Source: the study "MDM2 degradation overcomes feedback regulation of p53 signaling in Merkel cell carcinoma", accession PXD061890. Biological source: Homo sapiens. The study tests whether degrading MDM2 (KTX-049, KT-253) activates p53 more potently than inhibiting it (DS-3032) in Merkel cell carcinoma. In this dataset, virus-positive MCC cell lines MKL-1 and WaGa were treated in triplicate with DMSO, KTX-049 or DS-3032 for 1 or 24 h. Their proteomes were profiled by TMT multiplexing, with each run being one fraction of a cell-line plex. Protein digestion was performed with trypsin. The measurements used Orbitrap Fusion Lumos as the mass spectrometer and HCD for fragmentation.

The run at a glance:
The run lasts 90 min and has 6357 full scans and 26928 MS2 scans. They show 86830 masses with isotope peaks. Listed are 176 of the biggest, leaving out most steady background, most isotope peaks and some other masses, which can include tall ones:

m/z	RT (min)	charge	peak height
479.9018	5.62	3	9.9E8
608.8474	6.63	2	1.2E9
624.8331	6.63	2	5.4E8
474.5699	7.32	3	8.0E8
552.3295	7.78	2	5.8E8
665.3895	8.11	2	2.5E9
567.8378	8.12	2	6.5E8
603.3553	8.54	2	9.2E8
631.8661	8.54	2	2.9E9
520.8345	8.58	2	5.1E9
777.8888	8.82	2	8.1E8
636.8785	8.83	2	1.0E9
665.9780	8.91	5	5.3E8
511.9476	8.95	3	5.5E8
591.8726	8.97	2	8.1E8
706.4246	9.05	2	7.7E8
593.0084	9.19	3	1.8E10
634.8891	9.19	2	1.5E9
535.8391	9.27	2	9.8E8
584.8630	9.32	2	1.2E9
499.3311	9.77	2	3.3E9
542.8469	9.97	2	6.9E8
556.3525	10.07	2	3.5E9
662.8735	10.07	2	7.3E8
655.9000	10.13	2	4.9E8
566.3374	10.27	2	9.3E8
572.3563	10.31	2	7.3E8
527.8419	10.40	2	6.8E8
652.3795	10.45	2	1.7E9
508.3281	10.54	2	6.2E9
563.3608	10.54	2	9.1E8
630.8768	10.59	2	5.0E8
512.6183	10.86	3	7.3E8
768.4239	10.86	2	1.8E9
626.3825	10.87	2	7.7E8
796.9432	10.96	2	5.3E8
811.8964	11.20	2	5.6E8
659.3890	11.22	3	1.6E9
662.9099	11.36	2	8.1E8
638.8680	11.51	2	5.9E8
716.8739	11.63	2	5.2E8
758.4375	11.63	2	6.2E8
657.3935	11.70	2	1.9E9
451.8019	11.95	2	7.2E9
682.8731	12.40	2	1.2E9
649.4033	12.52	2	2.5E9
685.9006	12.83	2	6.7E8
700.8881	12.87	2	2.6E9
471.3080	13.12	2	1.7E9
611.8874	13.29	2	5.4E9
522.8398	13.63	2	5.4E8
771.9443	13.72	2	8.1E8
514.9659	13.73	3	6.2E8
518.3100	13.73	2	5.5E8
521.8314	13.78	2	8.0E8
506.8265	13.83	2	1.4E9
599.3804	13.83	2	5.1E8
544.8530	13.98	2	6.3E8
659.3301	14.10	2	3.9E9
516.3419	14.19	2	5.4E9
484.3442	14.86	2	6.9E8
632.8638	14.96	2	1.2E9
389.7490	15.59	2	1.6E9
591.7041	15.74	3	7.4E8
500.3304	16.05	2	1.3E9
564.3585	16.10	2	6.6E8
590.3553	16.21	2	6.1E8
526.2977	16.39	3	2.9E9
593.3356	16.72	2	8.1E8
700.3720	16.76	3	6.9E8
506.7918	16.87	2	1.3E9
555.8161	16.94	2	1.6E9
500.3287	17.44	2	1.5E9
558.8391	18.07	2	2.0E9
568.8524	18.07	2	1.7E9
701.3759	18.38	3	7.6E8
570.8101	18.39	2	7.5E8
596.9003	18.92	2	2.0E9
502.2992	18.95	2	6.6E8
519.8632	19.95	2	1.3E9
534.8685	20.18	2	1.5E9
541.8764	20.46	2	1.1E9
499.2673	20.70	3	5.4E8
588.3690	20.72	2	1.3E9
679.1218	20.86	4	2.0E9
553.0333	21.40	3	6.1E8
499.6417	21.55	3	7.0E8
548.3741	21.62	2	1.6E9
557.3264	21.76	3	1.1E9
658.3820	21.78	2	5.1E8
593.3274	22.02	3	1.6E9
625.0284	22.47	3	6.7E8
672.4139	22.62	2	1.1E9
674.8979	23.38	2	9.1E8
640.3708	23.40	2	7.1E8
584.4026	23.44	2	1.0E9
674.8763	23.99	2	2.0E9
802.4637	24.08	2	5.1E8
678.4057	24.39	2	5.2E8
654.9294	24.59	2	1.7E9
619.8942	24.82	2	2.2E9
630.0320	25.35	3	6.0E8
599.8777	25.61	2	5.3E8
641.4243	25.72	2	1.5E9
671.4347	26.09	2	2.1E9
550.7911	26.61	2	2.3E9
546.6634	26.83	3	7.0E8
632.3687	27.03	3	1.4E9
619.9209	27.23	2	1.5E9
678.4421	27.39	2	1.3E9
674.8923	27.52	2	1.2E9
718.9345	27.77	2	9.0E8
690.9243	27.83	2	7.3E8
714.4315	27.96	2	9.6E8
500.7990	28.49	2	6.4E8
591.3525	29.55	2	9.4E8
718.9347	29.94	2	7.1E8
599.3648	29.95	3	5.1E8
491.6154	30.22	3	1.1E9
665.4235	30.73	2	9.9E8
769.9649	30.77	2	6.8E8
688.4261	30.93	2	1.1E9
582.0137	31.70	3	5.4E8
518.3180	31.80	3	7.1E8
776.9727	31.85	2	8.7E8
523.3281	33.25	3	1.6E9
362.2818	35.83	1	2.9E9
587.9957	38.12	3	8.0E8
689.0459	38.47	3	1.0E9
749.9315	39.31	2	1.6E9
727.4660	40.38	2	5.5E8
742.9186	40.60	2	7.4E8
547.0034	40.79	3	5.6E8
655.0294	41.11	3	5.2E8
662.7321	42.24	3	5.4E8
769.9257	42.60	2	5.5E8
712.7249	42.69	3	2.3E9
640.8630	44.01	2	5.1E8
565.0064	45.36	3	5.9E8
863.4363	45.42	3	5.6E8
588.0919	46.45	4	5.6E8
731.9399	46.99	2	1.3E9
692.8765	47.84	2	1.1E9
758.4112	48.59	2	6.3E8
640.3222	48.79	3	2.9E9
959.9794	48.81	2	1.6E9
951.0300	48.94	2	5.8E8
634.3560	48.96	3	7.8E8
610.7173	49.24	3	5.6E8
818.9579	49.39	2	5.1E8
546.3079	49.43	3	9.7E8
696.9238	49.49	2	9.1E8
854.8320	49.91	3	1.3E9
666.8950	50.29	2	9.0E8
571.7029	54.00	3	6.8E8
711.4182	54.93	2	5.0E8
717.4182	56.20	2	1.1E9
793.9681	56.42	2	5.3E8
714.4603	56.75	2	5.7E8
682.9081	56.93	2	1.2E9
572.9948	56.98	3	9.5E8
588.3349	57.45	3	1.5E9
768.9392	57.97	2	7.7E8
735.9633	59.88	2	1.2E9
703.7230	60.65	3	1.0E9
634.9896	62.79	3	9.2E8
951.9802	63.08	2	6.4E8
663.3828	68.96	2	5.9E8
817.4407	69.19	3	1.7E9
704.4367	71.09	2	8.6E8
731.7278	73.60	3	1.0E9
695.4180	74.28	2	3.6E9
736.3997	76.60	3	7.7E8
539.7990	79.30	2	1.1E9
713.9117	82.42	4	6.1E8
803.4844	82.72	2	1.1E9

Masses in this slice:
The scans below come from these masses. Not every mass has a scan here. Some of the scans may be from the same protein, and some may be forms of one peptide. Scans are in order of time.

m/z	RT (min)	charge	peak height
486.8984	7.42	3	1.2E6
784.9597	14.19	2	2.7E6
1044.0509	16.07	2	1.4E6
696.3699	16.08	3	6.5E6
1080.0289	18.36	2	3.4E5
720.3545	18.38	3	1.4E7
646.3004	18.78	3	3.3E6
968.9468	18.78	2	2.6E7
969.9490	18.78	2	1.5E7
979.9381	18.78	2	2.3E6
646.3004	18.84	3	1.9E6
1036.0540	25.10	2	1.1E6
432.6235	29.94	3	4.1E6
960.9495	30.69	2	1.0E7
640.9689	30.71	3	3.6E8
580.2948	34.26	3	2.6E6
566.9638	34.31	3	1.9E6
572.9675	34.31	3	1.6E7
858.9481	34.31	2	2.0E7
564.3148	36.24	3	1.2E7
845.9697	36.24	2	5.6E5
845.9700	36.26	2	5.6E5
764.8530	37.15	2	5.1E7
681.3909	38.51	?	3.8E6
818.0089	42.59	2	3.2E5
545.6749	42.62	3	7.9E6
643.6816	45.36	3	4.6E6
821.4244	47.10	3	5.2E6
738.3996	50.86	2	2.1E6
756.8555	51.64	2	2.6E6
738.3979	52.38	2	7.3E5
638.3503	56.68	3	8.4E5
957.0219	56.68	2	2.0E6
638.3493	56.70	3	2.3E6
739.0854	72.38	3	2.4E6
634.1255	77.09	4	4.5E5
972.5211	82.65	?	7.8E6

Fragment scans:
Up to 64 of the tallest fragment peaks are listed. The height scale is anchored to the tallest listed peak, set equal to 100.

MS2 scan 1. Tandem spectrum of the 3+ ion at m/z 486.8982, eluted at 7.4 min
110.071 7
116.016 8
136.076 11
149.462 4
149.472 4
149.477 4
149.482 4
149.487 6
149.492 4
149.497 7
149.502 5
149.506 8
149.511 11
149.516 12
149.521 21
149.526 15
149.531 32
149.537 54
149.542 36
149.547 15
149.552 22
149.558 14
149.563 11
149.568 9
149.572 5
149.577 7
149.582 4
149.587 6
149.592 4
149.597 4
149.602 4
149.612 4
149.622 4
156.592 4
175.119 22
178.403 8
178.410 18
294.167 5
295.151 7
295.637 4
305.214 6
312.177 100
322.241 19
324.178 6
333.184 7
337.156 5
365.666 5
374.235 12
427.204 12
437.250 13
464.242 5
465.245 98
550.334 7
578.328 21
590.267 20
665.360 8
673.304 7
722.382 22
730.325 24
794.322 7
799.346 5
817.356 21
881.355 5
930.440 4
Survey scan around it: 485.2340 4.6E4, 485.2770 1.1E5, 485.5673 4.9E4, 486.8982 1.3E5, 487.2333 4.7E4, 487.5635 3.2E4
Rank 1: (tmtpro)-C(cam)LSGM(ox)YDHR
Confidence: 0.99
Lower-ranked matches: n/a
Protein: Heterogeneous nuclear ribonucleoprotein F (HNRNPF, P52597)
Labelled peaks: 110.07 [imm. H], 136.08 [imm. Y], 156.59 [y2++], 175.12 [y1], 294.17 [y2-H2O], 295.15 [y2-NH3], 295.64 [y4++], 305.21 [intact tag], 312.18 [y2], 427.20 [y3], 437.25 [a1], 465.25 [b1], 550.33 [a2], 578.33 [b2], 590.27 [y4], 665.36 [b3], 673.30 [y5-CH4SO], 722.38 [b4], 730.33 [y6-CH4SO], 794.32 [y6], 817.36 [y7-CH4SO], 881.36 [y7], 930.44 [y8-CH4SO]

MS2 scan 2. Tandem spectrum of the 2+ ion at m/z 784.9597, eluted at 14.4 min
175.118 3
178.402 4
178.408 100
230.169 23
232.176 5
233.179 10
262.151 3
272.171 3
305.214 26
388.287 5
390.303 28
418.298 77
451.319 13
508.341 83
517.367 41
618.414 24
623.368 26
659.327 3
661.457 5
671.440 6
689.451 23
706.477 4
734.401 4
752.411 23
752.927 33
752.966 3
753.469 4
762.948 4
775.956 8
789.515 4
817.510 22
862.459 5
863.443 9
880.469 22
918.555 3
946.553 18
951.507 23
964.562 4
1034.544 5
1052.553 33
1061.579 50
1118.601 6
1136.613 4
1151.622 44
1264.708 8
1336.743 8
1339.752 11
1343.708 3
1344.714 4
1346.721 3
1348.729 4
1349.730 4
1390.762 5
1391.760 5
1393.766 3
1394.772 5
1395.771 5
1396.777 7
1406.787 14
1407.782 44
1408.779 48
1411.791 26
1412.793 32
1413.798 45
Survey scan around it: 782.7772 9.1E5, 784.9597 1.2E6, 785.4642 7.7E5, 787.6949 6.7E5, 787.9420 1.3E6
Rank 1: (tmtpro)-IVTAQEN(deam)GK(tmtpro)
Confidence: 0.99
Lower-ranked matches: n/a
Protein: WD repeat-containing protein 44 (WDR44, Q5JSH3)
Labelled peaks: 305.21 [intact tag], 390.30 [a1], 418.30 [b1], 451.32 [y1], 508.34 [y2], 517.37 [b2], 618.41 [b3], 623.37 [y3], 661.46 [a4], 671.44 [b4-H2O], 689.45 [b4], 734.40 [y4-H2O], 752.41 [y4], 775.96 [prec-H2O++], 789.52 [a5], 817.51 [b5], 862.46 [y5-H2O], 863.44 [y5-NH3], 880.47 [y5], 918.56 [a6], 946.55 [b6], 951.51 [y6], 1034.54 [y7-H2O], 1052.55 [y7], 1061.58 [b7], 1118.60 [b8], 1151.62 [y8]

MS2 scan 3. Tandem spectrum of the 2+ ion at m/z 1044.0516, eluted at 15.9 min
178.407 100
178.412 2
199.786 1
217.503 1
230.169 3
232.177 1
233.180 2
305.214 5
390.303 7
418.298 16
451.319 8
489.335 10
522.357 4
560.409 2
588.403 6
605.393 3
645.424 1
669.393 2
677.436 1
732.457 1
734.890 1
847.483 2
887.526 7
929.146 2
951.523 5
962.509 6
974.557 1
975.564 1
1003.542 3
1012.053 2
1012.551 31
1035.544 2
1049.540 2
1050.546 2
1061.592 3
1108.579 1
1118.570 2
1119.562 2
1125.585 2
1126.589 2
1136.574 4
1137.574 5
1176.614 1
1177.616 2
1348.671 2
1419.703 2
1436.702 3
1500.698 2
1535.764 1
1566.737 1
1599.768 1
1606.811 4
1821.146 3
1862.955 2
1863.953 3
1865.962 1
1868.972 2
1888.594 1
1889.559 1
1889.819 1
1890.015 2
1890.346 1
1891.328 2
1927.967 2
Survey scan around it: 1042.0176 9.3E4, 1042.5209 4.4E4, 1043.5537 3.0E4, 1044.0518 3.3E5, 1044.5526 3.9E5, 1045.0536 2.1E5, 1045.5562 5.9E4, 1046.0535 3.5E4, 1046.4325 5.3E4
Rank 1: (tmtpro)-IAVGSDDSSPNAM(ox)AK(tmtpro)
Confidence: 0.99
Lower-ranked matches: n/a
Protein: Nucleoporin SEH1 (SEH1L, Q96EE3)
Labelled peaks: 305.21 [intact tag], 390.30 [a1], 418.30 [b1], 451.32 [y1], 489.34 [b2], 522.36 [y2], 560.41 [a3], 588.40 [b3], 605.39 [y3-CH4SO], 645.42 [b4], 669.39 [y3], 732.46 [b5], 847.48 [b6], 887.53 [y6-CH4SO], 951.52 [y6], 962.51 [b7], 974.56 [y7-CH4SO], 975.56 [y7-CH4SO M+1], 1012.05 [prec-CH4SO++], 1035.54 [prec-NH3++], 1049.54 [b8], 1050.55 [b8 M+1], 1061.59 [y8-CH4SO], 1108.58 [a9], 1118.57 [b9-H2O], 1125.59 [y8], 1126.59 [y8 M+1], 1136.57 [b9], 1137.57 [b9 M+1], 1176.61 [y9-CH4SO]

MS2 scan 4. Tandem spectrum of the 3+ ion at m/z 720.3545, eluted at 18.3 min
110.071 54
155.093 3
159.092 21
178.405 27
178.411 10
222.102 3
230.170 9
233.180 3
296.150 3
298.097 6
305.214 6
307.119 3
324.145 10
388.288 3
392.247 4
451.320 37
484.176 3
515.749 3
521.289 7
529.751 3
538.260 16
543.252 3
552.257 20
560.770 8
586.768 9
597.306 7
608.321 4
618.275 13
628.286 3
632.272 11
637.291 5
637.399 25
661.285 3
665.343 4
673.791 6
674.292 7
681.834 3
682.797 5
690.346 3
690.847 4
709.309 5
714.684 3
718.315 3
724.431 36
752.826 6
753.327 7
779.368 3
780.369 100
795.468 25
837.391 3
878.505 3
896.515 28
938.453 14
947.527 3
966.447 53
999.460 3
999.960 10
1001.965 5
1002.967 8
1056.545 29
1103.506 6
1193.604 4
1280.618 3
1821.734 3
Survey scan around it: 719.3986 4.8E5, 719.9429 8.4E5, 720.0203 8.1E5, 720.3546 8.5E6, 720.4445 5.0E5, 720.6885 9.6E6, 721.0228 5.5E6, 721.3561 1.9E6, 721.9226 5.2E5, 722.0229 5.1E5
Rank 1: (tmtpro)-SESGDWHC(cam)TASWK(tmtpro)
Confidence: 0.99
Lower-ranked matches: n/a
Protein: Nucleoporin SEH1 (SEH1L, Q96EE3)
Labelled peaks: 110.07 [imm. H], 159.09 [imm. W], 296.15 [internal-WH-CO], 298.10 [internal-HC(cam)], 305.21 [intact tag], 324.15 [internal-WH], 392.25 [b1], 451.32 [y1], 484.18 [internal-WHC(cam)], 521.29 [b2], 543.25 [b7-H2O++], 552.26 [b7++], 597.31 [y7++], 608.32 [b3], 632.27 [b8++], 637.40 [y2], 665.34 [b4], 673.79 [b9-H2O++], 674.29 [b9-H2O++ M+1], 681.83 [y8-NH3++], 682.80 [b9++], 690.35 [y8++], 690.85 [y8++ M+1], 709.31 [b10-H2O++], 714.68 [prec-NH3+++], 718.32 [b10++], 724.43 [y3], 752.83 [b11-H2O++], 753.33 [b11-H2O++ M+1], 780.37 [b5], 795.47 [y4], 878.51 [y5-H2O], 896.52 [y5], 938.45 [a6], 966.45 [b6], 1056.55 [y6], 1103.51 [b7], 1193.60 [y7]

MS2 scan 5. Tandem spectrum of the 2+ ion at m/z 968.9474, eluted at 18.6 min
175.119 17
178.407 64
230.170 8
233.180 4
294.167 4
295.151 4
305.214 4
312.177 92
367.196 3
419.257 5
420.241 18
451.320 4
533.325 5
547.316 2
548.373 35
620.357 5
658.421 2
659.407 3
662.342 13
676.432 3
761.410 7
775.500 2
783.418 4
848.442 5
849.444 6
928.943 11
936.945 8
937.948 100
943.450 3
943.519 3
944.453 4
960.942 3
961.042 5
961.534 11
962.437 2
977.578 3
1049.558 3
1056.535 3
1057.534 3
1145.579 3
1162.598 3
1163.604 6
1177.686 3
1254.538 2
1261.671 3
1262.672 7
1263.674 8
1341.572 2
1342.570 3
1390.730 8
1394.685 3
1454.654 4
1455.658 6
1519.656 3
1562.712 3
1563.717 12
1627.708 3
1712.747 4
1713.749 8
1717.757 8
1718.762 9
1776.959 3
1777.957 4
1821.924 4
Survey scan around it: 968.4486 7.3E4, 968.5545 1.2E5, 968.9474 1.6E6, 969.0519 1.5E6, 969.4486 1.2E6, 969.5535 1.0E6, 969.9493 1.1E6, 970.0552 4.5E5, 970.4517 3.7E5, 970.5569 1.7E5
Relative to scan 1, this peptide measures about 478.21 Da heavier. Shared peaks include scan 1's y1 and y2. Moved by the same mass: that scan's b1 to 943.45 (b5 here), b2 to 1056.54 (b6 here).
Rank 1: (tmtpro)-DLSYC(cam)LSGM(ox)YDHR
Confidence: 0.99
Lower-ranked matches: n/a
Protein: Heterogeneous nuclear ribonucleoprotein F (HNRNPF, P52597)
Labelled peaks: 175.12 [y1], 294.17 [y2-H2O], 295.15 [y2-NH3], 305.21 [intact tag], 312.18 [y2], 420.24 [b1], 533.33 [b2], 620.36 [b3], 783.42 [b4], 936.95 [prec-CH4SO++], 943.45 [b5], 1056.54 [b6], 1057.53 [b6 M+1]

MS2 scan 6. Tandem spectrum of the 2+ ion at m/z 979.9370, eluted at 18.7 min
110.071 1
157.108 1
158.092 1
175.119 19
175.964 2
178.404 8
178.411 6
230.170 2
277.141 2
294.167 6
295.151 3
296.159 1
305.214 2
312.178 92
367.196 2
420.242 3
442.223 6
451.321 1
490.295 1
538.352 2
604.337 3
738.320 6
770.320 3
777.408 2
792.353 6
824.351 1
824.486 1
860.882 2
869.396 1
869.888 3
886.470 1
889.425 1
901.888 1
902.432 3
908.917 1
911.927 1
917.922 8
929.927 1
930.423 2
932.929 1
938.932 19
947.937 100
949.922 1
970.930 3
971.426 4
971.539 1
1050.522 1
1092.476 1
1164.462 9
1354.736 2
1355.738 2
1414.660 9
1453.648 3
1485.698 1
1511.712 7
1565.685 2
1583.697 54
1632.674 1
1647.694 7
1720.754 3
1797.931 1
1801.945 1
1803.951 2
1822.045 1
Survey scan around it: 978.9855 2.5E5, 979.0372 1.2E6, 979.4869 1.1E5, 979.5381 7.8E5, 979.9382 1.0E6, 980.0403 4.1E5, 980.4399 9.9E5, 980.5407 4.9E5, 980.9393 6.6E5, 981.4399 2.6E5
Rank 1: (tmtpro)-DLSYC(cam)LSGM(ox)YDHR, carrying a sodium ion in place of a proton (+21.982 Da) at an undetermined site
Confidence: 0.35
Lower-ranked matches: n/a
Protein: Heterogeneous nuclear ribonucleoprotein F (HNRNPF, P52597), if the peptide is right
Labelled peaks: 110.07 [imm. H], 157.11 [y1-H2O], 158.09 [y1-NH3], 175.12 [y1], 294.17 [y2-H2O], 295.15 [y2-NH3], 305.21 [intact tag], 312.18 [y2], 442.22 [b1], 947.94 [prec-CH4SO++], 970.93 [prec-H2O++], 971.43 [prec-NH3++], 1453.65 [y12-CH4SO], 1583.70 [b11-CH4SO], 1647.69 [b11], 1720.75 [b12-CH4SO]

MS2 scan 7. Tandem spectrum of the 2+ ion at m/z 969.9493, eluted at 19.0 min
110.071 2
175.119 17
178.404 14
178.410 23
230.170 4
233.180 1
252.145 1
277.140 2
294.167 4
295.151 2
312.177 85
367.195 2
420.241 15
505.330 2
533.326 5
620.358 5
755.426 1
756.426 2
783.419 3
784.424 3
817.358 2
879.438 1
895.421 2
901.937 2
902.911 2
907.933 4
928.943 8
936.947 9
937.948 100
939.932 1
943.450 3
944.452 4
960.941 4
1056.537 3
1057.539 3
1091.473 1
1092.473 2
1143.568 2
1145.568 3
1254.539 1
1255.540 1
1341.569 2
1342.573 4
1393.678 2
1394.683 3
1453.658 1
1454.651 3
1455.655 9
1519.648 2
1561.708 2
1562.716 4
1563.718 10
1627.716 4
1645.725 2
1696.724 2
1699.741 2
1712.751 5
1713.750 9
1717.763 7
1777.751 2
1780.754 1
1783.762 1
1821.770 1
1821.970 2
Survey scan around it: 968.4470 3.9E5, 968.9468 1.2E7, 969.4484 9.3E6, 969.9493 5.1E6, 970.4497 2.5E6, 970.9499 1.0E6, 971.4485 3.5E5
Rank 1: (tmtpro)-DLSYC(cam)LSGM(ox)YDHR via the M+2 peak
Confidence: 0.99
Lower-ranked matches: n/a
Protein: Heterogeneous nuclear ribonucleoprotein F (HNRNPF, P52597)
Labelled peaks: 110.07 [imm. H], 175.12 [y1], 294.17 [y2-H2O], 295.15 [y2-NH3], 312.18 [y2], 420.24 [b1], 505.33 [a2], 533.33 [b2], 620.36 [b3], 755.43 [a4], 756.43 [a4 M+1], 783.42 [b4], 784.42 [b4 M+1], 817.36 [y7-CH4SO], 936.95 [prec-CH4SO++], 943.45 [b5], 944.45 [b5 M+1], 1056.54 [b6], 1057.54 [b6 M+1], 1143.57 [b7], 1453.66 [y12-CH4SO], 1454.65 [y12-CH4SO M+1], 1455.66 [y12-CH4SO M+2], 1561.71 [b11-CH4SO], 1562.72 [b11-CH4SO M+1], 1563.72 [b11-CH4SO M+2]

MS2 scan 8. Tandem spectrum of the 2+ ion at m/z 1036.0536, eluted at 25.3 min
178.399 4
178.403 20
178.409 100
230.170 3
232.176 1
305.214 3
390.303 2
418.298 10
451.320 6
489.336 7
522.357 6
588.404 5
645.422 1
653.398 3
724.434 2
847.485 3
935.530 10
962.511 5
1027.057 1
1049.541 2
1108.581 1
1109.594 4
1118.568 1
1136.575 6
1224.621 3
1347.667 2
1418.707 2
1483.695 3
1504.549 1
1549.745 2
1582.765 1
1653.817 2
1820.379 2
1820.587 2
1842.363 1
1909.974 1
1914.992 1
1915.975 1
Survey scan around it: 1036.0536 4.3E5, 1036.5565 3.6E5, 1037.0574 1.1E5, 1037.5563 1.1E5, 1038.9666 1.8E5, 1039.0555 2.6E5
Compared with scan 3, the neutral mass is about 16.00 Da lighter. The peaks in common include that scan's b3, b4, b6, b7, b8, b9, y1 and y2. Shifted by that mass: that scan's y3 to 653.40, y6 to 935.53, y8 to 1109.59.
Rank 1: (tmtpro)-IAVGSDDSSPNAMAK(tmtpro)
Confidence: 0.99
Lower-ranked matches: n/a
Protein: Nucleoporin SEH1 (SEH1L, Q96EE3)
Labelled peaks: 305.21 [intact tag], 390.30 [a1], 418.30 [b1], 451.32 [y1], 489.34 [b2], 522.36 [y2], 588.40 [b3], 645.42 [b4], 653.40 [y3], 724.43 [y4], 847.49 [b6], 935.53 [y6], 962.51 [b7], 1027.06 [prec-H2O++], 1049.54 [b8], 1108.58 [a9], 1109.59 [y8], 1118.57 [b9-H2O], 1136.58 [b9], 1224.62 [y9], 1347.67 [b11], 1418.71 [b12], 1483.70 [y12], 1549.75 [b13], 1582.77 [y13], 1653.82 [y14]

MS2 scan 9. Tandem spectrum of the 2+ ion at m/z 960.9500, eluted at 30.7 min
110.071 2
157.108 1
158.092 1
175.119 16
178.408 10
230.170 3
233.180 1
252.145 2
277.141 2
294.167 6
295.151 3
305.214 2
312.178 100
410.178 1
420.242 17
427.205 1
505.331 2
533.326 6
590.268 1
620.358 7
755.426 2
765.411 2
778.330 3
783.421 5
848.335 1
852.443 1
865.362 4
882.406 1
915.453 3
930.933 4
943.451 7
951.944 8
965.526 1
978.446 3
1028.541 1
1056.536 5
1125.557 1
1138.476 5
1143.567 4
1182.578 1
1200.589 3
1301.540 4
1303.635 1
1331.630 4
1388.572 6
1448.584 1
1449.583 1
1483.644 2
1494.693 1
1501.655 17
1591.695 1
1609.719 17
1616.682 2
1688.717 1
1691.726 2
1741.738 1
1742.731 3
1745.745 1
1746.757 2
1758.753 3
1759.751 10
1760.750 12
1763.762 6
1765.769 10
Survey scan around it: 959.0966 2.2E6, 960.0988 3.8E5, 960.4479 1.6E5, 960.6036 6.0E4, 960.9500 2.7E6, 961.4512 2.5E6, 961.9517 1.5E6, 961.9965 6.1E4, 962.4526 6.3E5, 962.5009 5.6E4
Against scan 5, this peptide measures about 15.99 Da lighter. Shared peaks include scan 5's b1, b2, b3, b4, b5, b6, y1 and y2.
Rank 1: (tmtpro)-DLSYC(cam)LSGMYDHR
Confidence: 0.99
Lower-ranked matches: n/a
Protein: Heterogeneous nuclear ribonucleoprotein F (HNRNPF, P52597)
Labelled peaks: 110.07 [imm. H], 157.11 [y1-H2O], 158.09 [y1-NH3], 175.12 [y1], 294.17 [y2-H2O], 295.15 [y2-NH3], 305.21 [intact tag], 312.18 [y2], 410.18 [y3-NH3], 420.24 [b1], 427.21 [y3], 505.33 [a2], 533.33 [b2], 590.27 [y4], 620.36 [b3], 755.43 [a4], 765.41 [b4-H2O], 778.33 [y6], 783.42 [b4], 848.34 [y7-NH3], 865.36 [y7], 915.45 [a5], 943.45 [b5], 951.94 [prec-H2O++], 978.45 [y8], 1028.54 [a6], 1056.54 [b6], 1125.56 [b7-H2O], 1138.48 [y9], 1143.57 [b7], 1182.58 [b8-H2O], 1200.59 [b8], 1301.54 [y10], 1303.64 [a9], 1331.63 [b9], 1388.57 [y11], 1483.64 [y12-H2O], 1494.69 [b10], 1501.66 [y12], 1591.70 [b11-H2O], 1609.72 [b11]

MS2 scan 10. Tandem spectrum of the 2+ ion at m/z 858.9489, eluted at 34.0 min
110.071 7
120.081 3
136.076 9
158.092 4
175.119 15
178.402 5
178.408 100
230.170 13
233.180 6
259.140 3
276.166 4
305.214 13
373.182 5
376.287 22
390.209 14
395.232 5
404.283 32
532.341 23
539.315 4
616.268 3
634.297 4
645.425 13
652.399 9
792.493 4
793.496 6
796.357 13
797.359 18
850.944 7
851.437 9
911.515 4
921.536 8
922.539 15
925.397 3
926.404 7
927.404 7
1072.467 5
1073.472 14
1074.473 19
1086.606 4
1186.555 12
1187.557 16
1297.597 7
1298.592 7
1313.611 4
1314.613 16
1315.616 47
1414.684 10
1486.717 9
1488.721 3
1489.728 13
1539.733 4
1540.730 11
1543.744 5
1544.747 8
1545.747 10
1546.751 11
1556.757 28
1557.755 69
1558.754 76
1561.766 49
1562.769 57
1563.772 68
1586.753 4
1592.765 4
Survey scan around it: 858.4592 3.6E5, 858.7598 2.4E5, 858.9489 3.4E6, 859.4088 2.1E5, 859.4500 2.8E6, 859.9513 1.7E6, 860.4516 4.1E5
Rank 1: (tmtpro)-VQIFEYNENTR
Confidence: 0.99
Lower-ranked matches: n/a
Protein: Nucleoporin SEH1 (SEH1L, Q96EE3)
Labelled peaks: 120.08 [imm. F], 136.08 [imm. Y], 158.09 [y1-NH3], 175.12 [y1], 259.14 [y2-NH3], 276.17 [y2], 305.21 [intact tag], 373.18 [y3-NH3], 376.29 [a1], 390.21 [y3], 404.28 [b1], 532.34 [b2], 616.27 [y5-NH3], 645.43 [b3], 792.49 [b4], 796.36 [y6], 921.54 [b5], 925.40 [y7], 1072.47 [y8], 1313.61 [y10]

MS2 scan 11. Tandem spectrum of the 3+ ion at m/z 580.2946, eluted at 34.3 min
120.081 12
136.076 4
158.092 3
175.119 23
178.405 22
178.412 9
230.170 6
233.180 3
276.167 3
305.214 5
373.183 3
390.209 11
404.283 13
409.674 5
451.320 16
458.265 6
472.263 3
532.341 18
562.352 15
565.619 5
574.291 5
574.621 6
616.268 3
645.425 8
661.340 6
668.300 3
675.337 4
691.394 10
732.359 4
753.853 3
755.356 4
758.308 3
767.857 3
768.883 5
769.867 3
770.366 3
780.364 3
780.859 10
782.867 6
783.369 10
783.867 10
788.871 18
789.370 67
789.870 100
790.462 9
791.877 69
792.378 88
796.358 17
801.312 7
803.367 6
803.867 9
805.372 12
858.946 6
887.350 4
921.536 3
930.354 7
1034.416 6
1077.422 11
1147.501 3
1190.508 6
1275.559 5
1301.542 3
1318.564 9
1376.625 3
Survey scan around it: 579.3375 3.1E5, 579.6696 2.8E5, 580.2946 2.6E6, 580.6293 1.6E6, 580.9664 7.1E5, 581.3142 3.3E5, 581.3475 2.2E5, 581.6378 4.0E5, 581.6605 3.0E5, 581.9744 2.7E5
Against scan 10, the neutral mass is about 21.98 Da heavier. Recurring here: that scan's b1, b2, b3, y1, y2, y3 and y6.
Rank 1: (tmtpro)-VQIFEYNENTR + a sodium ion in place of a proton (+21.982 Da) (site open)
Confidence: 0.90
Lower-ranked matches: n/a
Protein: Nucleoporin SEH1 (SEH1L, Q96EE3)
Labelled peaks: 120.08 [imm. F], 136.08 [imm. Y], 158.09 [y1-NH3], 175.12 [y1], 276.17 [y2], 305.21 [intact tag], 373.18 [y3-NH3], 390.21 [y3], 404.28 [b1], 532.34 [b2], 574.29 [prec-H2O+++], 574.62 [prec-NH3+++], 616.27 [y5-NH3], 645.43 [b3], 668.30 [y10++], 796.36 [y6], 930.35 [y7-NH3], 1077.42 [y8-NH3], 1190.51 [y9-NH3], 1318.56 [y10-NH3]

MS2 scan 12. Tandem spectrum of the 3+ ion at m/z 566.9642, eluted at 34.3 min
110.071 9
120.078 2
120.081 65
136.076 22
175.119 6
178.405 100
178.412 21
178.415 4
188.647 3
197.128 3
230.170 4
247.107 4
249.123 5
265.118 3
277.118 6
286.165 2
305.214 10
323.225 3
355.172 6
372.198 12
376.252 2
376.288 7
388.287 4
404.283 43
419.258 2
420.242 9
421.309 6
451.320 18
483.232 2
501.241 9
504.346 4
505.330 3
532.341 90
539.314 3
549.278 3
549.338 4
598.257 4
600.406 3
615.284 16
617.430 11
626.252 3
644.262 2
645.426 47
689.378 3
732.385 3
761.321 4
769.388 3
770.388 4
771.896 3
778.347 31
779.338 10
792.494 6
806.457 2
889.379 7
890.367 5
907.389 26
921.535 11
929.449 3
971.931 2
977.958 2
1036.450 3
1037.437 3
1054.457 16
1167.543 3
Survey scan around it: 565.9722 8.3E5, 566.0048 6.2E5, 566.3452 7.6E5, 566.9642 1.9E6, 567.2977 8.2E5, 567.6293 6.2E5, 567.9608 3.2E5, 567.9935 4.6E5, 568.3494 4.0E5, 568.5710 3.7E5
Relative to scan 10, this peptide measures about 18.01 Da lighter. Shared peaks include scan 10's b1, b2, b3, b4, b5 and y1. Moved by the same mass: that scan's y3 to 372.20, y6 to 778.35, y7 to 907.39, y8 to 1054.46.
Rank 1: (tmtpro)-VQIFEYNENT(-h2o)R
Confidence: 0.90
Lower-ranked matches: n/a
Protein: Nucleoporin SEH1 (SEH1L, Q96EE3)
Labelled peaks: 120.08 [imm. F], 136.08 [imm. Y], 175.12 [y1], 249.12 [internal-FE-CO], 277.12 [internal-FE], 305.21 [intact tag], 355.17 [y3-NH3], 372.20 [y3], 376.29 [a1], 404.28 [b1], 483.23 [y4-H2O], 501.24 [y4], 504.35 [a2], 532.34 [b2], 598.26 [y5-NH3], 615.28 [y5], 617.43 [a3], 645.43 [b3], 761.32 [y6-NH3], 778.35 [y6], 792.49 [b4], 889.38 [y7-H2O], 890.37 [y7-NH3], 907.39 [y7], 921.54 [b5], 1036.45 [y8-H2O], 1037.44 [y8-NH3], 1054.46 [y8], 1167.54 [y9]

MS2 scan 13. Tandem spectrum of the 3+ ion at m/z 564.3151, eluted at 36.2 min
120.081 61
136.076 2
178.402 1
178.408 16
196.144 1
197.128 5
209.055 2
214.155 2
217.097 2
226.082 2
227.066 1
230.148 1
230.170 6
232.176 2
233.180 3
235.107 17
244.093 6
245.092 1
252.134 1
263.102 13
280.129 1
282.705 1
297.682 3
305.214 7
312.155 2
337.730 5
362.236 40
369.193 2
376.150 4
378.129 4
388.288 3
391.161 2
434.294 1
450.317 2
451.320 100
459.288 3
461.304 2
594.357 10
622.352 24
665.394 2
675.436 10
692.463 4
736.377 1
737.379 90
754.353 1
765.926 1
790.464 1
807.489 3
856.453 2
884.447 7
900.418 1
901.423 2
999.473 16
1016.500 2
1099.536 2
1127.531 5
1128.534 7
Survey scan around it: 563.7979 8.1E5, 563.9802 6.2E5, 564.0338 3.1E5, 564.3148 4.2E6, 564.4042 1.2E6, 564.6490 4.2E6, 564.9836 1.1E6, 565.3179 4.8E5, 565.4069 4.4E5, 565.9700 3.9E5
Rank 1: (tmtpro)-GPYDFDQIK(tmtpro)
Confidence: 0.99
Lower-ranked matches: n/a
Protein: WD repeat-containing protein 44 (WDR44, Q5JSH3)
Labelled peaks: 120.08 [imm. F], 136.08 [imm. Y], 235.11 [internal-DF-CO], 244.09 [internal-DQ], 263.10 [internal-DF], 282.71 [y2++], 305.21 [intact tag], 362.24 [b1], 376.15 [internal-PYD], 378.13 [internal-DFD], 391.16 [internal-FDQ], 434.29 [y1-NH3], 451.32 [y1], 459.29 [b2], 594.36 [a3], 622.35 [b3], 675.44 [y3-NH3], 692.46 [y3], 737.38 [b4], 790.46 [y4-NH3], 807.49 [y4], 856.45 [a5], 884.45 [b5], 999.47 [b6], 1099.54 [a7], 1127.53 [b7], 1128.53 [b7 M+1]

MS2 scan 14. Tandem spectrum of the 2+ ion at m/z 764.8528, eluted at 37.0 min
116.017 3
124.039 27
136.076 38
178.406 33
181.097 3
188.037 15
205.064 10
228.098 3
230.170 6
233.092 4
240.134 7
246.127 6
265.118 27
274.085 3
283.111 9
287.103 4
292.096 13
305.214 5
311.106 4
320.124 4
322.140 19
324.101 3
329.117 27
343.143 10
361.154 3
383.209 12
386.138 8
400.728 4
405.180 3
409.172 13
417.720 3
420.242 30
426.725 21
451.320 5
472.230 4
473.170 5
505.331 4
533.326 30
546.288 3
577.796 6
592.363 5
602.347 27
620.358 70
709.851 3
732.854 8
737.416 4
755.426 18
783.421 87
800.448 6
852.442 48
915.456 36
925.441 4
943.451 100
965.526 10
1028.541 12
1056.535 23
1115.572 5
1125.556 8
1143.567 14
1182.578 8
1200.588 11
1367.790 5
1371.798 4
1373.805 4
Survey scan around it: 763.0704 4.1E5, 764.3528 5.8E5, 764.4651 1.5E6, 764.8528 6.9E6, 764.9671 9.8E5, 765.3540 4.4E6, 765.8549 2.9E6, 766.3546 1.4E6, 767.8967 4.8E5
Against scan 5, this peptide measures about 408.19 Da lighter. Shared peaks include scan 5's b1, b2, b3, b4, b5 and b6.
Rank 1: (tmtpro)-DLSYC(cam)LSGM(ox)Y
Confidence: 0.99
Lower-ranked matches: n/a
Protein: Heterogeneous nuclear ribonucleoprotein F (HNRNPF, P52597)
Labelled peaks: 136.08 [imm. Y], 205.06 [internal-GM(ox)], 265.12 [y2-CH4SO], 274.09 [internal-SGM(ox)-H2O], 292.10 [internal-SGM(ox)], 305.21 [intact tag], 311.11 [y2-H2O], 322.14 [y3-CH4SO], 324.10 [internal-YC(cam)], 329.12 [y2], 343.14 [internal-C(cam)LS-H2O], 361.15 [internal-C(cam)LS], 386.14 [y3], 405.18 [internal-LSGM(ox)], 409.17 [y4-CH4SO], 420.24 [b1], 473.17 [y4], 505.33 [a2], 533.33 [b2], 592.36 [a3], 602.35 [b3-H2O], 620.36 [b3], 732.85 [prec-CH4SO++], 755.43 [a4], 783.42 [b4], 915.46 [a5], 925.44 [b5-H2O], 943.45 [b5], 1028.54 [a6], 1056.54 [b6], 1115.57 [a7], 1125.56 [b7-H2O], 1143.57 [b7], 1182.58 [b8-H2O], 1200.59 [b8]

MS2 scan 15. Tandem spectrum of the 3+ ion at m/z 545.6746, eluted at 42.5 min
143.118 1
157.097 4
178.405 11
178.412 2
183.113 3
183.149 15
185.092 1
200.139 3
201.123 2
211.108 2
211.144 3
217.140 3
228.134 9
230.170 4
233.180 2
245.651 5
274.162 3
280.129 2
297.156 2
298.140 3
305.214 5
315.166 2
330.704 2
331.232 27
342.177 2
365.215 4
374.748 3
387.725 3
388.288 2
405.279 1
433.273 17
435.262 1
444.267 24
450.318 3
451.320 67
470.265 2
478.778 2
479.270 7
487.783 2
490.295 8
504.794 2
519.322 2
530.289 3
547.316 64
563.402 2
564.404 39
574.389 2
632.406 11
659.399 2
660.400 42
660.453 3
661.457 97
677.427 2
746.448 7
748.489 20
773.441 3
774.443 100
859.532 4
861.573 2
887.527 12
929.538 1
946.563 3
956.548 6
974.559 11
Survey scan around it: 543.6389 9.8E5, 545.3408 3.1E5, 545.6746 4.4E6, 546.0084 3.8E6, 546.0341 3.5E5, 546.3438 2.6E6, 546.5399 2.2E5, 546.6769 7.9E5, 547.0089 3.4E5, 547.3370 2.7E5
Rank 1: (tmtpro)-QGGLNLSPLK(tmtpro)
Confidence: 0.99
Lower-ranked matches: n/a
Protein: Protein CMSS1 (CMSS1, Q9BQ75)
Labelled peaks: 157.10 [internal-SP-CO], 183.11 [internal-LS-H2O], 183.15 [internal-PL-CO], 185.09 [internal-SP], 200.14 [internal-LN-CO], 201.12 [internal-LS], 211.14 [internal-PL], 228.13 [internal-LN], 297.16 [internal-NLS-H2O], 305.21 [intact tag], 315.17 [internal-NLS], 331.23 [y3++], 342.18 [internal-GGLN], 374.75 [y4++], 405.28 [a1], 433.27 [b1], 451.32 [y1], 490.30 [b2], 519.32 [a3], 530.29 [b3-NH3], 547.32 [b3], 564.40 [y2], 632.41 [a4], 660.40 [b4], 661.46 [y3], 746.45 [a5], 748.49 [y4], 774.44 [b5], 859.53 [a6], 861.57 [y5], 887.53 [b6], 946.56 [a7], 956.55 [b7-H2O], 974.56 [b7]

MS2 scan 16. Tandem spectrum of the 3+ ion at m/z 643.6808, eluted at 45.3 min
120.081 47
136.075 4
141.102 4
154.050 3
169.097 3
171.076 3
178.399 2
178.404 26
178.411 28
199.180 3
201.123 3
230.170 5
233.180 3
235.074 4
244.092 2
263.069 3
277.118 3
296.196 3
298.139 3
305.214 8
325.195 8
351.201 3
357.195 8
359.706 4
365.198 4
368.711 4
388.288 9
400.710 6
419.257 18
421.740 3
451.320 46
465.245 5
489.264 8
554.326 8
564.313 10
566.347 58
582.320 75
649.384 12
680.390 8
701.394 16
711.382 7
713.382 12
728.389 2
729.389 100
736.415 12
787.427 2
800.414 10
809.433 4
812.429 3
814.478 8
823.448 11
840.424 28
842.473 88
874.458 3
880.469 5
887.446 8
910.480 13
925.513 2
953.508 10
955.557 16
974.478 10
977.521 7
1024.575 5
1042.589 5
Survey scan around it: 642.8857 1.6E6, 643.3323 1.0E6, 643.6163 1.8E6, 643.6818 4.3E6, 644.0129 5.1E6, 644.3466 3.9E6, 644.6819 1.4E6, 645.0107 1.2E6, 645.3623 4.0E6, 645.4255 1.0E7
Rank 1: (tmtpro)-NYFLLSSSM(ox)DK(tmtpro)
Confidence: 0.99
Lower-ranked matches: n/a
Protein: WD repeat-containing protein 44 (WDR44, Q5JSH3)
Labelled peaks: 120.08 [imm. F], 136.08 [imm. Y], 201.12 [internal-LS], 235.07 [internal-SM(ox)], 263.07 [internal-M(ox)D], 305.21 [intact tag], 325.20 [y3-CH4SO++], 357.20 [y3++], 368.71 [y4-CH4SO++], 400.71 [y4++], 419.26 [b1], 451.32 [y1], 554.33 [a2], 564.31 [b2-H2O], 566.35 [y2], 582.32 [b2], 649.38 [y3-CH4SO], 701.39 [a3], 711.38 [b3-H2O], 713.38 [y3], 729.39 [b3], 736.42 [y4-CH4SO], 800.41 [y4], 814.48 [a4], 823.45 [y5-CH4SO], 842.47 [b4], 887.45 [y5], 910.48 [y6-CH4SO], 955.56 [b5], 974.48 [y6], 1024.58 [b6-H2O], 1042.59 [b6]

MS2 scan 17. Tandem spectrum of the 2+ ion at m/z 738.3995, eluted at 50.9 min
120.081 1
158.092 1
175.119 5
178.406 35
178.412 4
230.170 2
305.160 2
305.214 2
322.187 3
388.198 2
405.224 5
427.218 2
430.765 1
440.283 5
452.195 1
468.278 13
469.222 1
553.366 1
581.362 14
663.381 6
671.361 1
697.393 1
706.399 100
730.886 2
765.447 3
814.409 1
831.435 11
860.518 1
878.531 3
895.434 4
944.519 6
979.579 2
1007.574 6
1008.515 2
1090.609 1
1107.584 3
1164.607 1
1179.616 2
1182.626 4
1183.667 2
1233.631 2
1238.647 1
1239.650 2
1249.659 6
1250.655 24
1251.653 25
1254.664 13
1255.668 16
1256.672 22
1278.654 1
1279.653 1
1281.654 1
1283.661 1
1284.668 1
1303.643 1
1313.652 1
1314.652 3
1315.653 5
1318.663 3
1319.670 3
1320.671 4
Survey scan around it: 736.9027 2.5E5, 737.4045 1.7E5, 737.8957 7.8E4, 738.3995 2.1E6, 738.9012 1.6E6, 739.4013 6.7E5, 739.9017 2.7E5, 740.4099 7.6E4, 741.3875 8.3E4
Rank 1: (tmtpro)-YLPSLEM(ox)FR
Confidence: 0.99
Lower-ranked matches: n/a
Protein: Zinc finger and SCAN domain-containing protein 21 (ZSCAN21, Q9Y5A6)
Labelled peaks: 120.08 [imm. F], 158.09 [y1-NH3], 175.12 [y1], 305.16 [y2-NH3], 305.21 [intact tag], 322.19 [y2], 405.22 [y3-CH4SO], 440.28 [a1], 452.20 [y3-NH3], 468.28 [b1], 469.22 [y3], 553.37 [a2], 581.36 [b2], 706.40 [prec-CH4SO++], 765.45 [b4], 831.44 [y7-CH4SO], 860.52 [b5-H2O], 878.53 [b5], 895.43 [y7], 944.52 [y8-CH4SO], 979.58 [a6], 1007.57 [b6], 1008.52 [y8], 1090.61 [b7-CH4SO], 1283.66 [b8-H2O], 1284.67 [b8-H2O M+1]

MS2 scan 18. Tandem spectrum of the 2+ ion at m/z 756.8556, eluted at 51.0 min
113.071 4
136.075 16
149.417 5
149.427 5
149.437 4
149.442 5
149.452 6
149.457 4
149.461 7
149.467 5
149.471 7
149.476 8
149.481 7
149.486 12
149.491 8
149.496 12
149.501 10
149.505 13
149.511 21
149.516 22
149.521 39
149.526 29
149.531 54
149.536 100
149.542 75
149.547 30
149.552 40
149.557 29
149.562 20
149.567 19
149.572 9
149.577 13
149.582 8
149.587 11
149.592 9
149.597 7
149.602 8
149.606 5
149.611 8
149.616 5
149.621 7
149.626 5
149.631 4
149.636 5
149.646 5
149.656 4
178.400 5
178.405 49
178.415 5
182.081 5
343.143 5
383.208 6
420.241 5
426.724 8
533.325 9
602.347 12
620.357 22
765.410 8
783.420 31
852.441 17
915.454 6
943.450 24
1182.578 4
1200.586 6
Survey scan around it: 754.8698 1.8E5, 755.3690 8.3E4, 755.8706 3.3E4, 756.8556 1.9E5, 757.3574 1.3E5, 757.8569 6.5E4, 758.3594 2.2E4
Against scan 14, this peptide measures about 15.99 Da lighter. Recurring here: that scan's b1, b2, b3, b4, b5 and b8.
Rank 1: (tmtpro)-DLSYC(cam)LSGMY
Confidence: 0.90
Lower-ranked matches: n/a
Protein: Heterogeneous nuclear ribonucleoprotein F (HNRNPF, P52597)
Labelled peaks: 136.08 [imm. Y], 182.08 [y1], 420.24 [b1], 533.33 [b2], 602.35 [b3-H2O], 620.36 [b3], 765.41 [b4-H2O], 783.42 [b4], 915.45 [a5], 943.45 [b5], 1182.58 [b8-H2O], 1200.59 [b8]

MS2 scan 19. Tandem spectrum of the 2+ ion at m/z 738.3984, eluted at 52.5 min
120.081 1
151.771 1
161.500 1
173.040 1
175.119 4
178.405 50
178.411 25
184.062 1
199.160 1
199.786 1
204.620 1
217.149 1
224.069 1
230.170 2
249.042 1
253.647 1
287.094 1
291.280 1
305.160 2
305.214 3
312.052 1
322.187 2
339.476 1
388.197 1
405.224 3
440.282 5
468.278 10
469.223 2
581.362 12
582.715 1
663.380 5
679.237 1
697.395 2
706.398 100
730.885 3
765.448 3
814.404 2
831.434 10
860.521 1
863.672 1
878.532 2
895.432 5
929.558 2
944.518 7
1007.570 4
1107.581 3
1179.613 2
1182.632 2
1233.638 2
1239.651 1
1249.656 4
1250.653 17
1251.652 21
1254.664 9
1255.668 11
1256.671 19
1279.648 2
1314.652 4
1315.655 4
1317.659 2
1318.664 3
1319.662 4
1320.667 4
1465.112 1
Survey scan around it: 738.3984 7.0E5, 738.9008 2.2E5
Same precursor as scan 17, but 2 min later. The peaks in common include scan 17's b2, b4, b5, b6, y1, y2, y3 and y7.
Rank 1: (tmtpro)-YLPSLEM(ox)FR
Confidence: 0.90
Lower-ranked matches: n/a
Protein: Zinc finger and SCAN domain-containing protein 21 (ZSCAN21, Q9Y5A6)
Labelled peaks: 120.08 [imm. F], 175.12 [y1], 305.16 [y2-NH3], 305.21 [intact tag], 322.19 [y2], 405.22 [y3-CH4SO], 440.28 [a1], 468.28 [b1], 469.22 [y3], 581.36 [b2], 706.40 [prec-CH4SO++], 765.45 [b4], 831.43 [y7-CH4SO], 860.52 [b5-H2O], 878.53 [b5], 895.43 [y7], 944.52 [y8-CH4SO], 1007.57 [b6]

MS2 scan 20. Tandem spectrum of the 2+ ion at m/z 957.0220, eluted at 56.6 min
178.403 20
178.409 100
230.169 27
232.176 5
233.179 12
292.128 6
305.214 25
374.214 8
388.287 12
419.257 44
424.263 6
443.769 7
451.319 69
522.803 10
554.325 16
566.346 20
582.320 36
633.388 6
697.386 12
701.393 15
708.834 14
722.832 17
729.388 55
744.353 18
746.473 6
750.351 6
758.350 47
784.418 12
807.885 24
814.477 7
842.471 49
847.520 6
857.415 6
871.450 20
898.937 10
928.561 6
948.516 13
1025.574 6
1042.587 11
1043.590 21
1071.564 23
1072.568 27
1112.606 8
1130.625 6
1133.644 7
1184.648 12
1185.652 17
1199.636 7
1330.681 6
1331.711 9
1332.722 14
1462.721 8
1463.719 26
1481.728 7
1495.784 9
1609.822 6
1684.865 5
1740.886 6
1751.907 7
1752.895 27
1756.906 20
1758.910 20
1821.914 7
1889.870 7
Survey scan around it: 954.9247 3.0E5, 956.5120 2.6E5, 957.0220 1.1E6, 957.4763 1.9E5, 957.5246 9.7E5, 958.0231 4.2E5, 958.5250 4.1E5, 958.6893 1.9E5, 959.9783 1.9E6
Against scan 16, the neutral mass is about 15.99 Da lighter. The peaks in common include scan 16's b1, b2, b3, b4, b6, y1 and y2. Shifted by that mass: scan 16's y3 to 697.39, y4 to 784.42, y5 to 871.45.
Rank 1: (tmtpro)-NYFLLSSSMDK(tmtpro)
Confidence: 0.99
Lower-ranked matches: n/a
Protein: WD repeat-containing protein 44 (WDR44, Q5JSH3)
Labelled peaks: 305.21 [intact tag], 419.26 [b1], 451.32 [y1], 554.33 [a2], 566.35 [y2], 582.32 [b2], 697.39 [y3], 701.39 [a3], 729.39 [b3], 784.42 [y4], 814.48 [a4], 842.47 [b4], 871.45 [y5], 1042.59 [b6], 1071.56 [y7], 1072.57 [y7 M+1], 1184.65 [y8], 1185.65 [y8 M+1], 1331.71 [y9], 1332.72 [y9 M+1], 1462.72 [b10]

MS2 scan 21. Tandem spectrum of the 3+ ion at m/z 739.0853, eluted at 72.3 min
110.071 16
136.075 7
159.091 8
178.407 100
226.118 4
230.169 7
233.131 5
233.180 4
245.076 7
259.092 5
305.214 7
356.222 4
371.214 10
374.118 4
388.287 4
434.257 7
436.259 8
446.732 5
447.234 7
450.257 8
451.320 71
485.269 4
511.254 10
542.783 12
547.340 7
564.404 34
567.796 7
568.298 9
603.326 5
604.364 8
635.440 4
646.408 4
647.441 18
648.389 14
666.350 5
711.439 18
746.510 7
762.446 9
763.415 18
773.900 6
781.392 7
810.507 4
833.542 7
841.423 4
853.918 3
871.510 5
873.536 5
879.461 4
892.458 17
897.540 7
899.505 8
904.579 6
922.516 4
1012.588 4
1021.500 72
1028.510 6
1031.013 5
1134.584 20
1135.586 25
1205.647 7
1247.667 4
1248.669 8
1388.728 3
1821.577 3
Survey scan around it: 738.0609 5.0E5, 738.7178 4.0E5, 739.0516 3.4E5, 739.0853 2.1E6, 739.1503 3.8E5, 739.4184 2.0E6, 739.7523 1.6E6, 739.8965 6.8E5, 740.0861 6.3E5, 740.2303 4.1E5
Rank 1: (tmtpro)-ELTDEEILASVM(ox)IK(tmtpro)
Confidence: 0.99
Lower-ranked matches: n/a
Protein: WD repeat-containing protein 44 (WDR44, Q5JSH3)
Labelled peaks: 245.08 [internal-DE], 259.09 [internal-EE], 305.21 [intact tag], 356.22 [y3++], 374.12 [internal-DEE], 434.26 [b1], 451.32 [y1], 547.34 [b2], 564.40 [y2], 647.44 [y3-CH4SO], 648.39 [b3], 711.44 [y3], 746.51 [y4-CH4SO], 763.42 [b4], 810.51 [y4], 833.54 [y5-CH4SO], 892.46 [b5], 897.54 [y5], 904.58 [y6-CH4SO], 1021.50 [b6], 1134.58 [b7], 1135.59 [b7 M+1], 1247.67 [b8]

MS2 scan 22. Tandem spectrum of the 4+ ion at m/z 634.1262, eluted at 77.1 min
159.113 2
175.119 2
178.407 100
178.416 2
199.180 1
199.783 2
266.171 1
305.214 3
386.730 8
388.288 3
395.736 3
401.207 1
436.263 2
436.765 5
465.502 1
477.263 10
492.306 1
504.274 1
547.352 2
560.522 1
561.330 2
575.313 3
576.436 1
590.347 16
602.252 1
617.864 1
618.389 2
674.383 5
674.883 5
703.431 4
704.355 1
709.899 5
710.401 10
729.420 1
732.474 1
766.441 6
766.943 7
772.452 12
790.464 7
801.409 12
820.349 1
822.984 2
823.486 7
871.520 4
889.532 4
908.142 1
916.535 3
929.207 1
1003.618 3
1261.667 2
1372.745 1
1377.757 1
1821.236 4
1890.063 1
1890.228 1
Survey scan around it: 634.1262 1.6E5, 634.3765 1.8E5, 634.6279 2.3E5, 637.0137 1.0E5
Rank 1: (tmtpro)-GDIISVIIANK(tmtpro)PEASLER
Confidence: 0.99
Lower-ranked matches: n/a
Protein: Zinc finger and SCAN domain-containing protein 21 (ZSCAN21, Q9Y5A6)
Labelled peaks: 175.12 [y1], 305.21 [intact tag], 401.21 [y7++], 477.26 [b2], 504.27 [y4], 575.31 [y5], 590.35 [b3], 618.39 [internal-ANK(tmtpro)], 674.38 [y9++], 674.88 [y9++ M+1], 703.43 [b4], 704.36 [y6], 709.90 [y10++], 766.44 [y11++], 766.94 [y11++ M+1], 772.45 [b5-H2O], 790.46 [b5], 801.41 [y7], 822.98 [y12++], 871.52 [b6-H2O], 889.53 [b6]

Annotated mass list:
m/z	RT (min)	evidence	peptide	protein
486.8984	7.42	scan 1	(tmtpro)-C(cam)LSGM(ox)YDHR	HNRNPF
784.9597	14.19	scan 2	(tmtpro)-IVTAQEN(deam)GK(tmtpro)	WDR44
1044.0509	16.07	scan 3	(tmtpro)-IAVGSDDSSPNAM(ox)AK(tmtpro)	SEH1L
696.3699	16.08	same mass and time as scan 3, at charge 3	(tmtpro)-IAVGSDDSSPNAM(ox)AK(tmtpro)	SEH1L
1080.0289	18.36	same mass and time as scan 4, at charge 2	(tmtpro)-SESGDWHC(cam)TASWK(tmtpro)	SEH1L
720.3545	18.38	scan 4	(tmtpro)-SESGDWHC(cam)TASWK(tmtpro)	SEH1L
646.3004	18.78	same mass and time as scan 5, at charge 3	(tmtpro)-DLSYC(cam)LSGM(ox)YDHR	HNRNPF
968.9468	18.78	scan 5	(tmtpro)-DLSYC(cam)LSGM(ox)YDHR	HNRNPF
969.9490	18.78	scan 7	(tmtpro)-DLSYC(cam)LSGM(ox)YDHR via the M+2 peak	HNRNPF
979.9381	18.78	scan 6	(tmtpro)-DLSYC(cam)LSGM(ox)YDHR plus a sodium ion in place of a proton (+21.982 Da), site not determined (only a guess)	HNRNPF, if the peptide is right
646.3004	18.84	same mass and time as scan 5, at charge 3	(tmtpro)-DLSYC(cam)LSGM(ox)YDHR	HNRNPF
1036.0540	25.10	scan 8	(tmtpro)-IAVGSDDSSPNAMAK(tmtpro)	SEH1L
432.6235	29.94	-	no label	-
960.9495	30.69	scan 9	(tmtpro)-DLSYC(cam)LSGMYDHR	HNRNPF
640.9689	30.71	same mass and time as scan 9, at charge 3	(tmtpro)-DLSYC(cam)LSGMYDHR	HNRNPF
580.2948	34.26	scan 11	(tmtpro)-VQIFEYNENTR plus a sodium ion in place of a proton (+21.982 Da), site not determined	SEH1L
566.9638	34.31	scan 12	(tmtpro)-VQIFEYNENT(-h2o)R	SEH1L
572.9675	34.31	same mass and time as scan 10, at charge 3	(tmtpro)-VQIFEYNENTR	SEH1L
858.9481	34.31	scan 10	(tmtpro)-VQIFEYNENTR	SEH1L
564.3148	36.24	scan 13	(tmtpro)-GPYDFDQIK(tmtpro)	WDR44
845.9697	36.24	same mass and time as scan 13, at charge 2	(tmtpro)-GPYDFDQIK(tmtpro)	WDR44
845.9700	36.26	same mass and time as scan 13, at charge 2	(tmtpro)-GPYDFDQIK(tmtpro)	WDR44
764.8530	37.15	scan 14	(tmtpro)-DLSYC(cam)LSGM(ox)Y	HNRNPF
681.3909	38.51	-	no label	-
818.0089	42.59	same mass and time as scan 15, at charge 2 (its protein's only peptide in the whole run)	(tmtpro)-QGGLNLSPLK(tmtpro)	CMSS1 (rests on one peptide)
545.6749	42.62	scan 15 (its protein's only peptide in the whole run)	(tmtpro)-QGGLNLSPLK(tmtpro)	CMSS1 (rests on one peptide)
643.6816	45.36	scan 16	(tmtpro)-NYFLLSSSM(ox)DK(tmtpro)	WDR44
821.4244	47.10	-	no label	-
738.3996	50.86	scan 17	(tmtpro)-YLPSLEM(ox)FR	ZSCAN21
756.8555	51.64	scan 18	(tmtpro)-DLSYC(cam)LSGMY	HNRNPF
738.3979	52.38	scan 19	(tmtpro)-YLPSLEM(ox)FR	ZSCAN21
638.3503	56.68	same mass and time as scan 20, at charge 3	(tmtpro)-NYFLLSSSMDK(tmtpro)	WDR44
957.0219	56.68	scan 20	(tmtpro)-NYFLLSSSMDK(tmtpro)	WDR44
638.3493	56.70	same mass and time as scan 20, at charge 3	(tmtpro)-NYFLLSSSMDK(tmtpro)	WDR44
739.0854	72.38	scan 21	(tmtpro)-ELTDEEILASVM(ox)IK(tmtpro)	WDR44
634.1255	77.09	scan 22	(tmtpro)-GDIISVIIANK(tmtpro)PEASLER	ZSCAN21
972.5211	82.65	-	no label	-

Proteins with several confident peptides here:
- Scans 1, 5, 7, 9, 14 and 18: 3 peptides of Heterogeneous nuclear ribonucleoprotein F (HNRNPF, P52597). These scans cover residues 263-275 of its 415 residues. Scan 6 may belong here too.
- Scans 2, 13, 16, 20 and 21: 4 peptides of WD repeat-containing protein 44 (WDR44, Q5JSH3). These scans cover residues 315-323, 347-360, 493-501 and 618-628 of its 913 residues.
- Scans 3, 4, 8, 10, 11 and 12: 3 peptides of Nucleoporin SEH1 (SEH1L, Q96EE3). These scans cover residues 42-54 and 182-207 of its 360 residues.
- Scans 17, 19 and 22: 2 peptides of Zinc finger and SCAN domain-containing protein 21 (ZSCAN21, Q9Y5A6). These scans cover residues 37-45 and 222-239 of its 473 residues.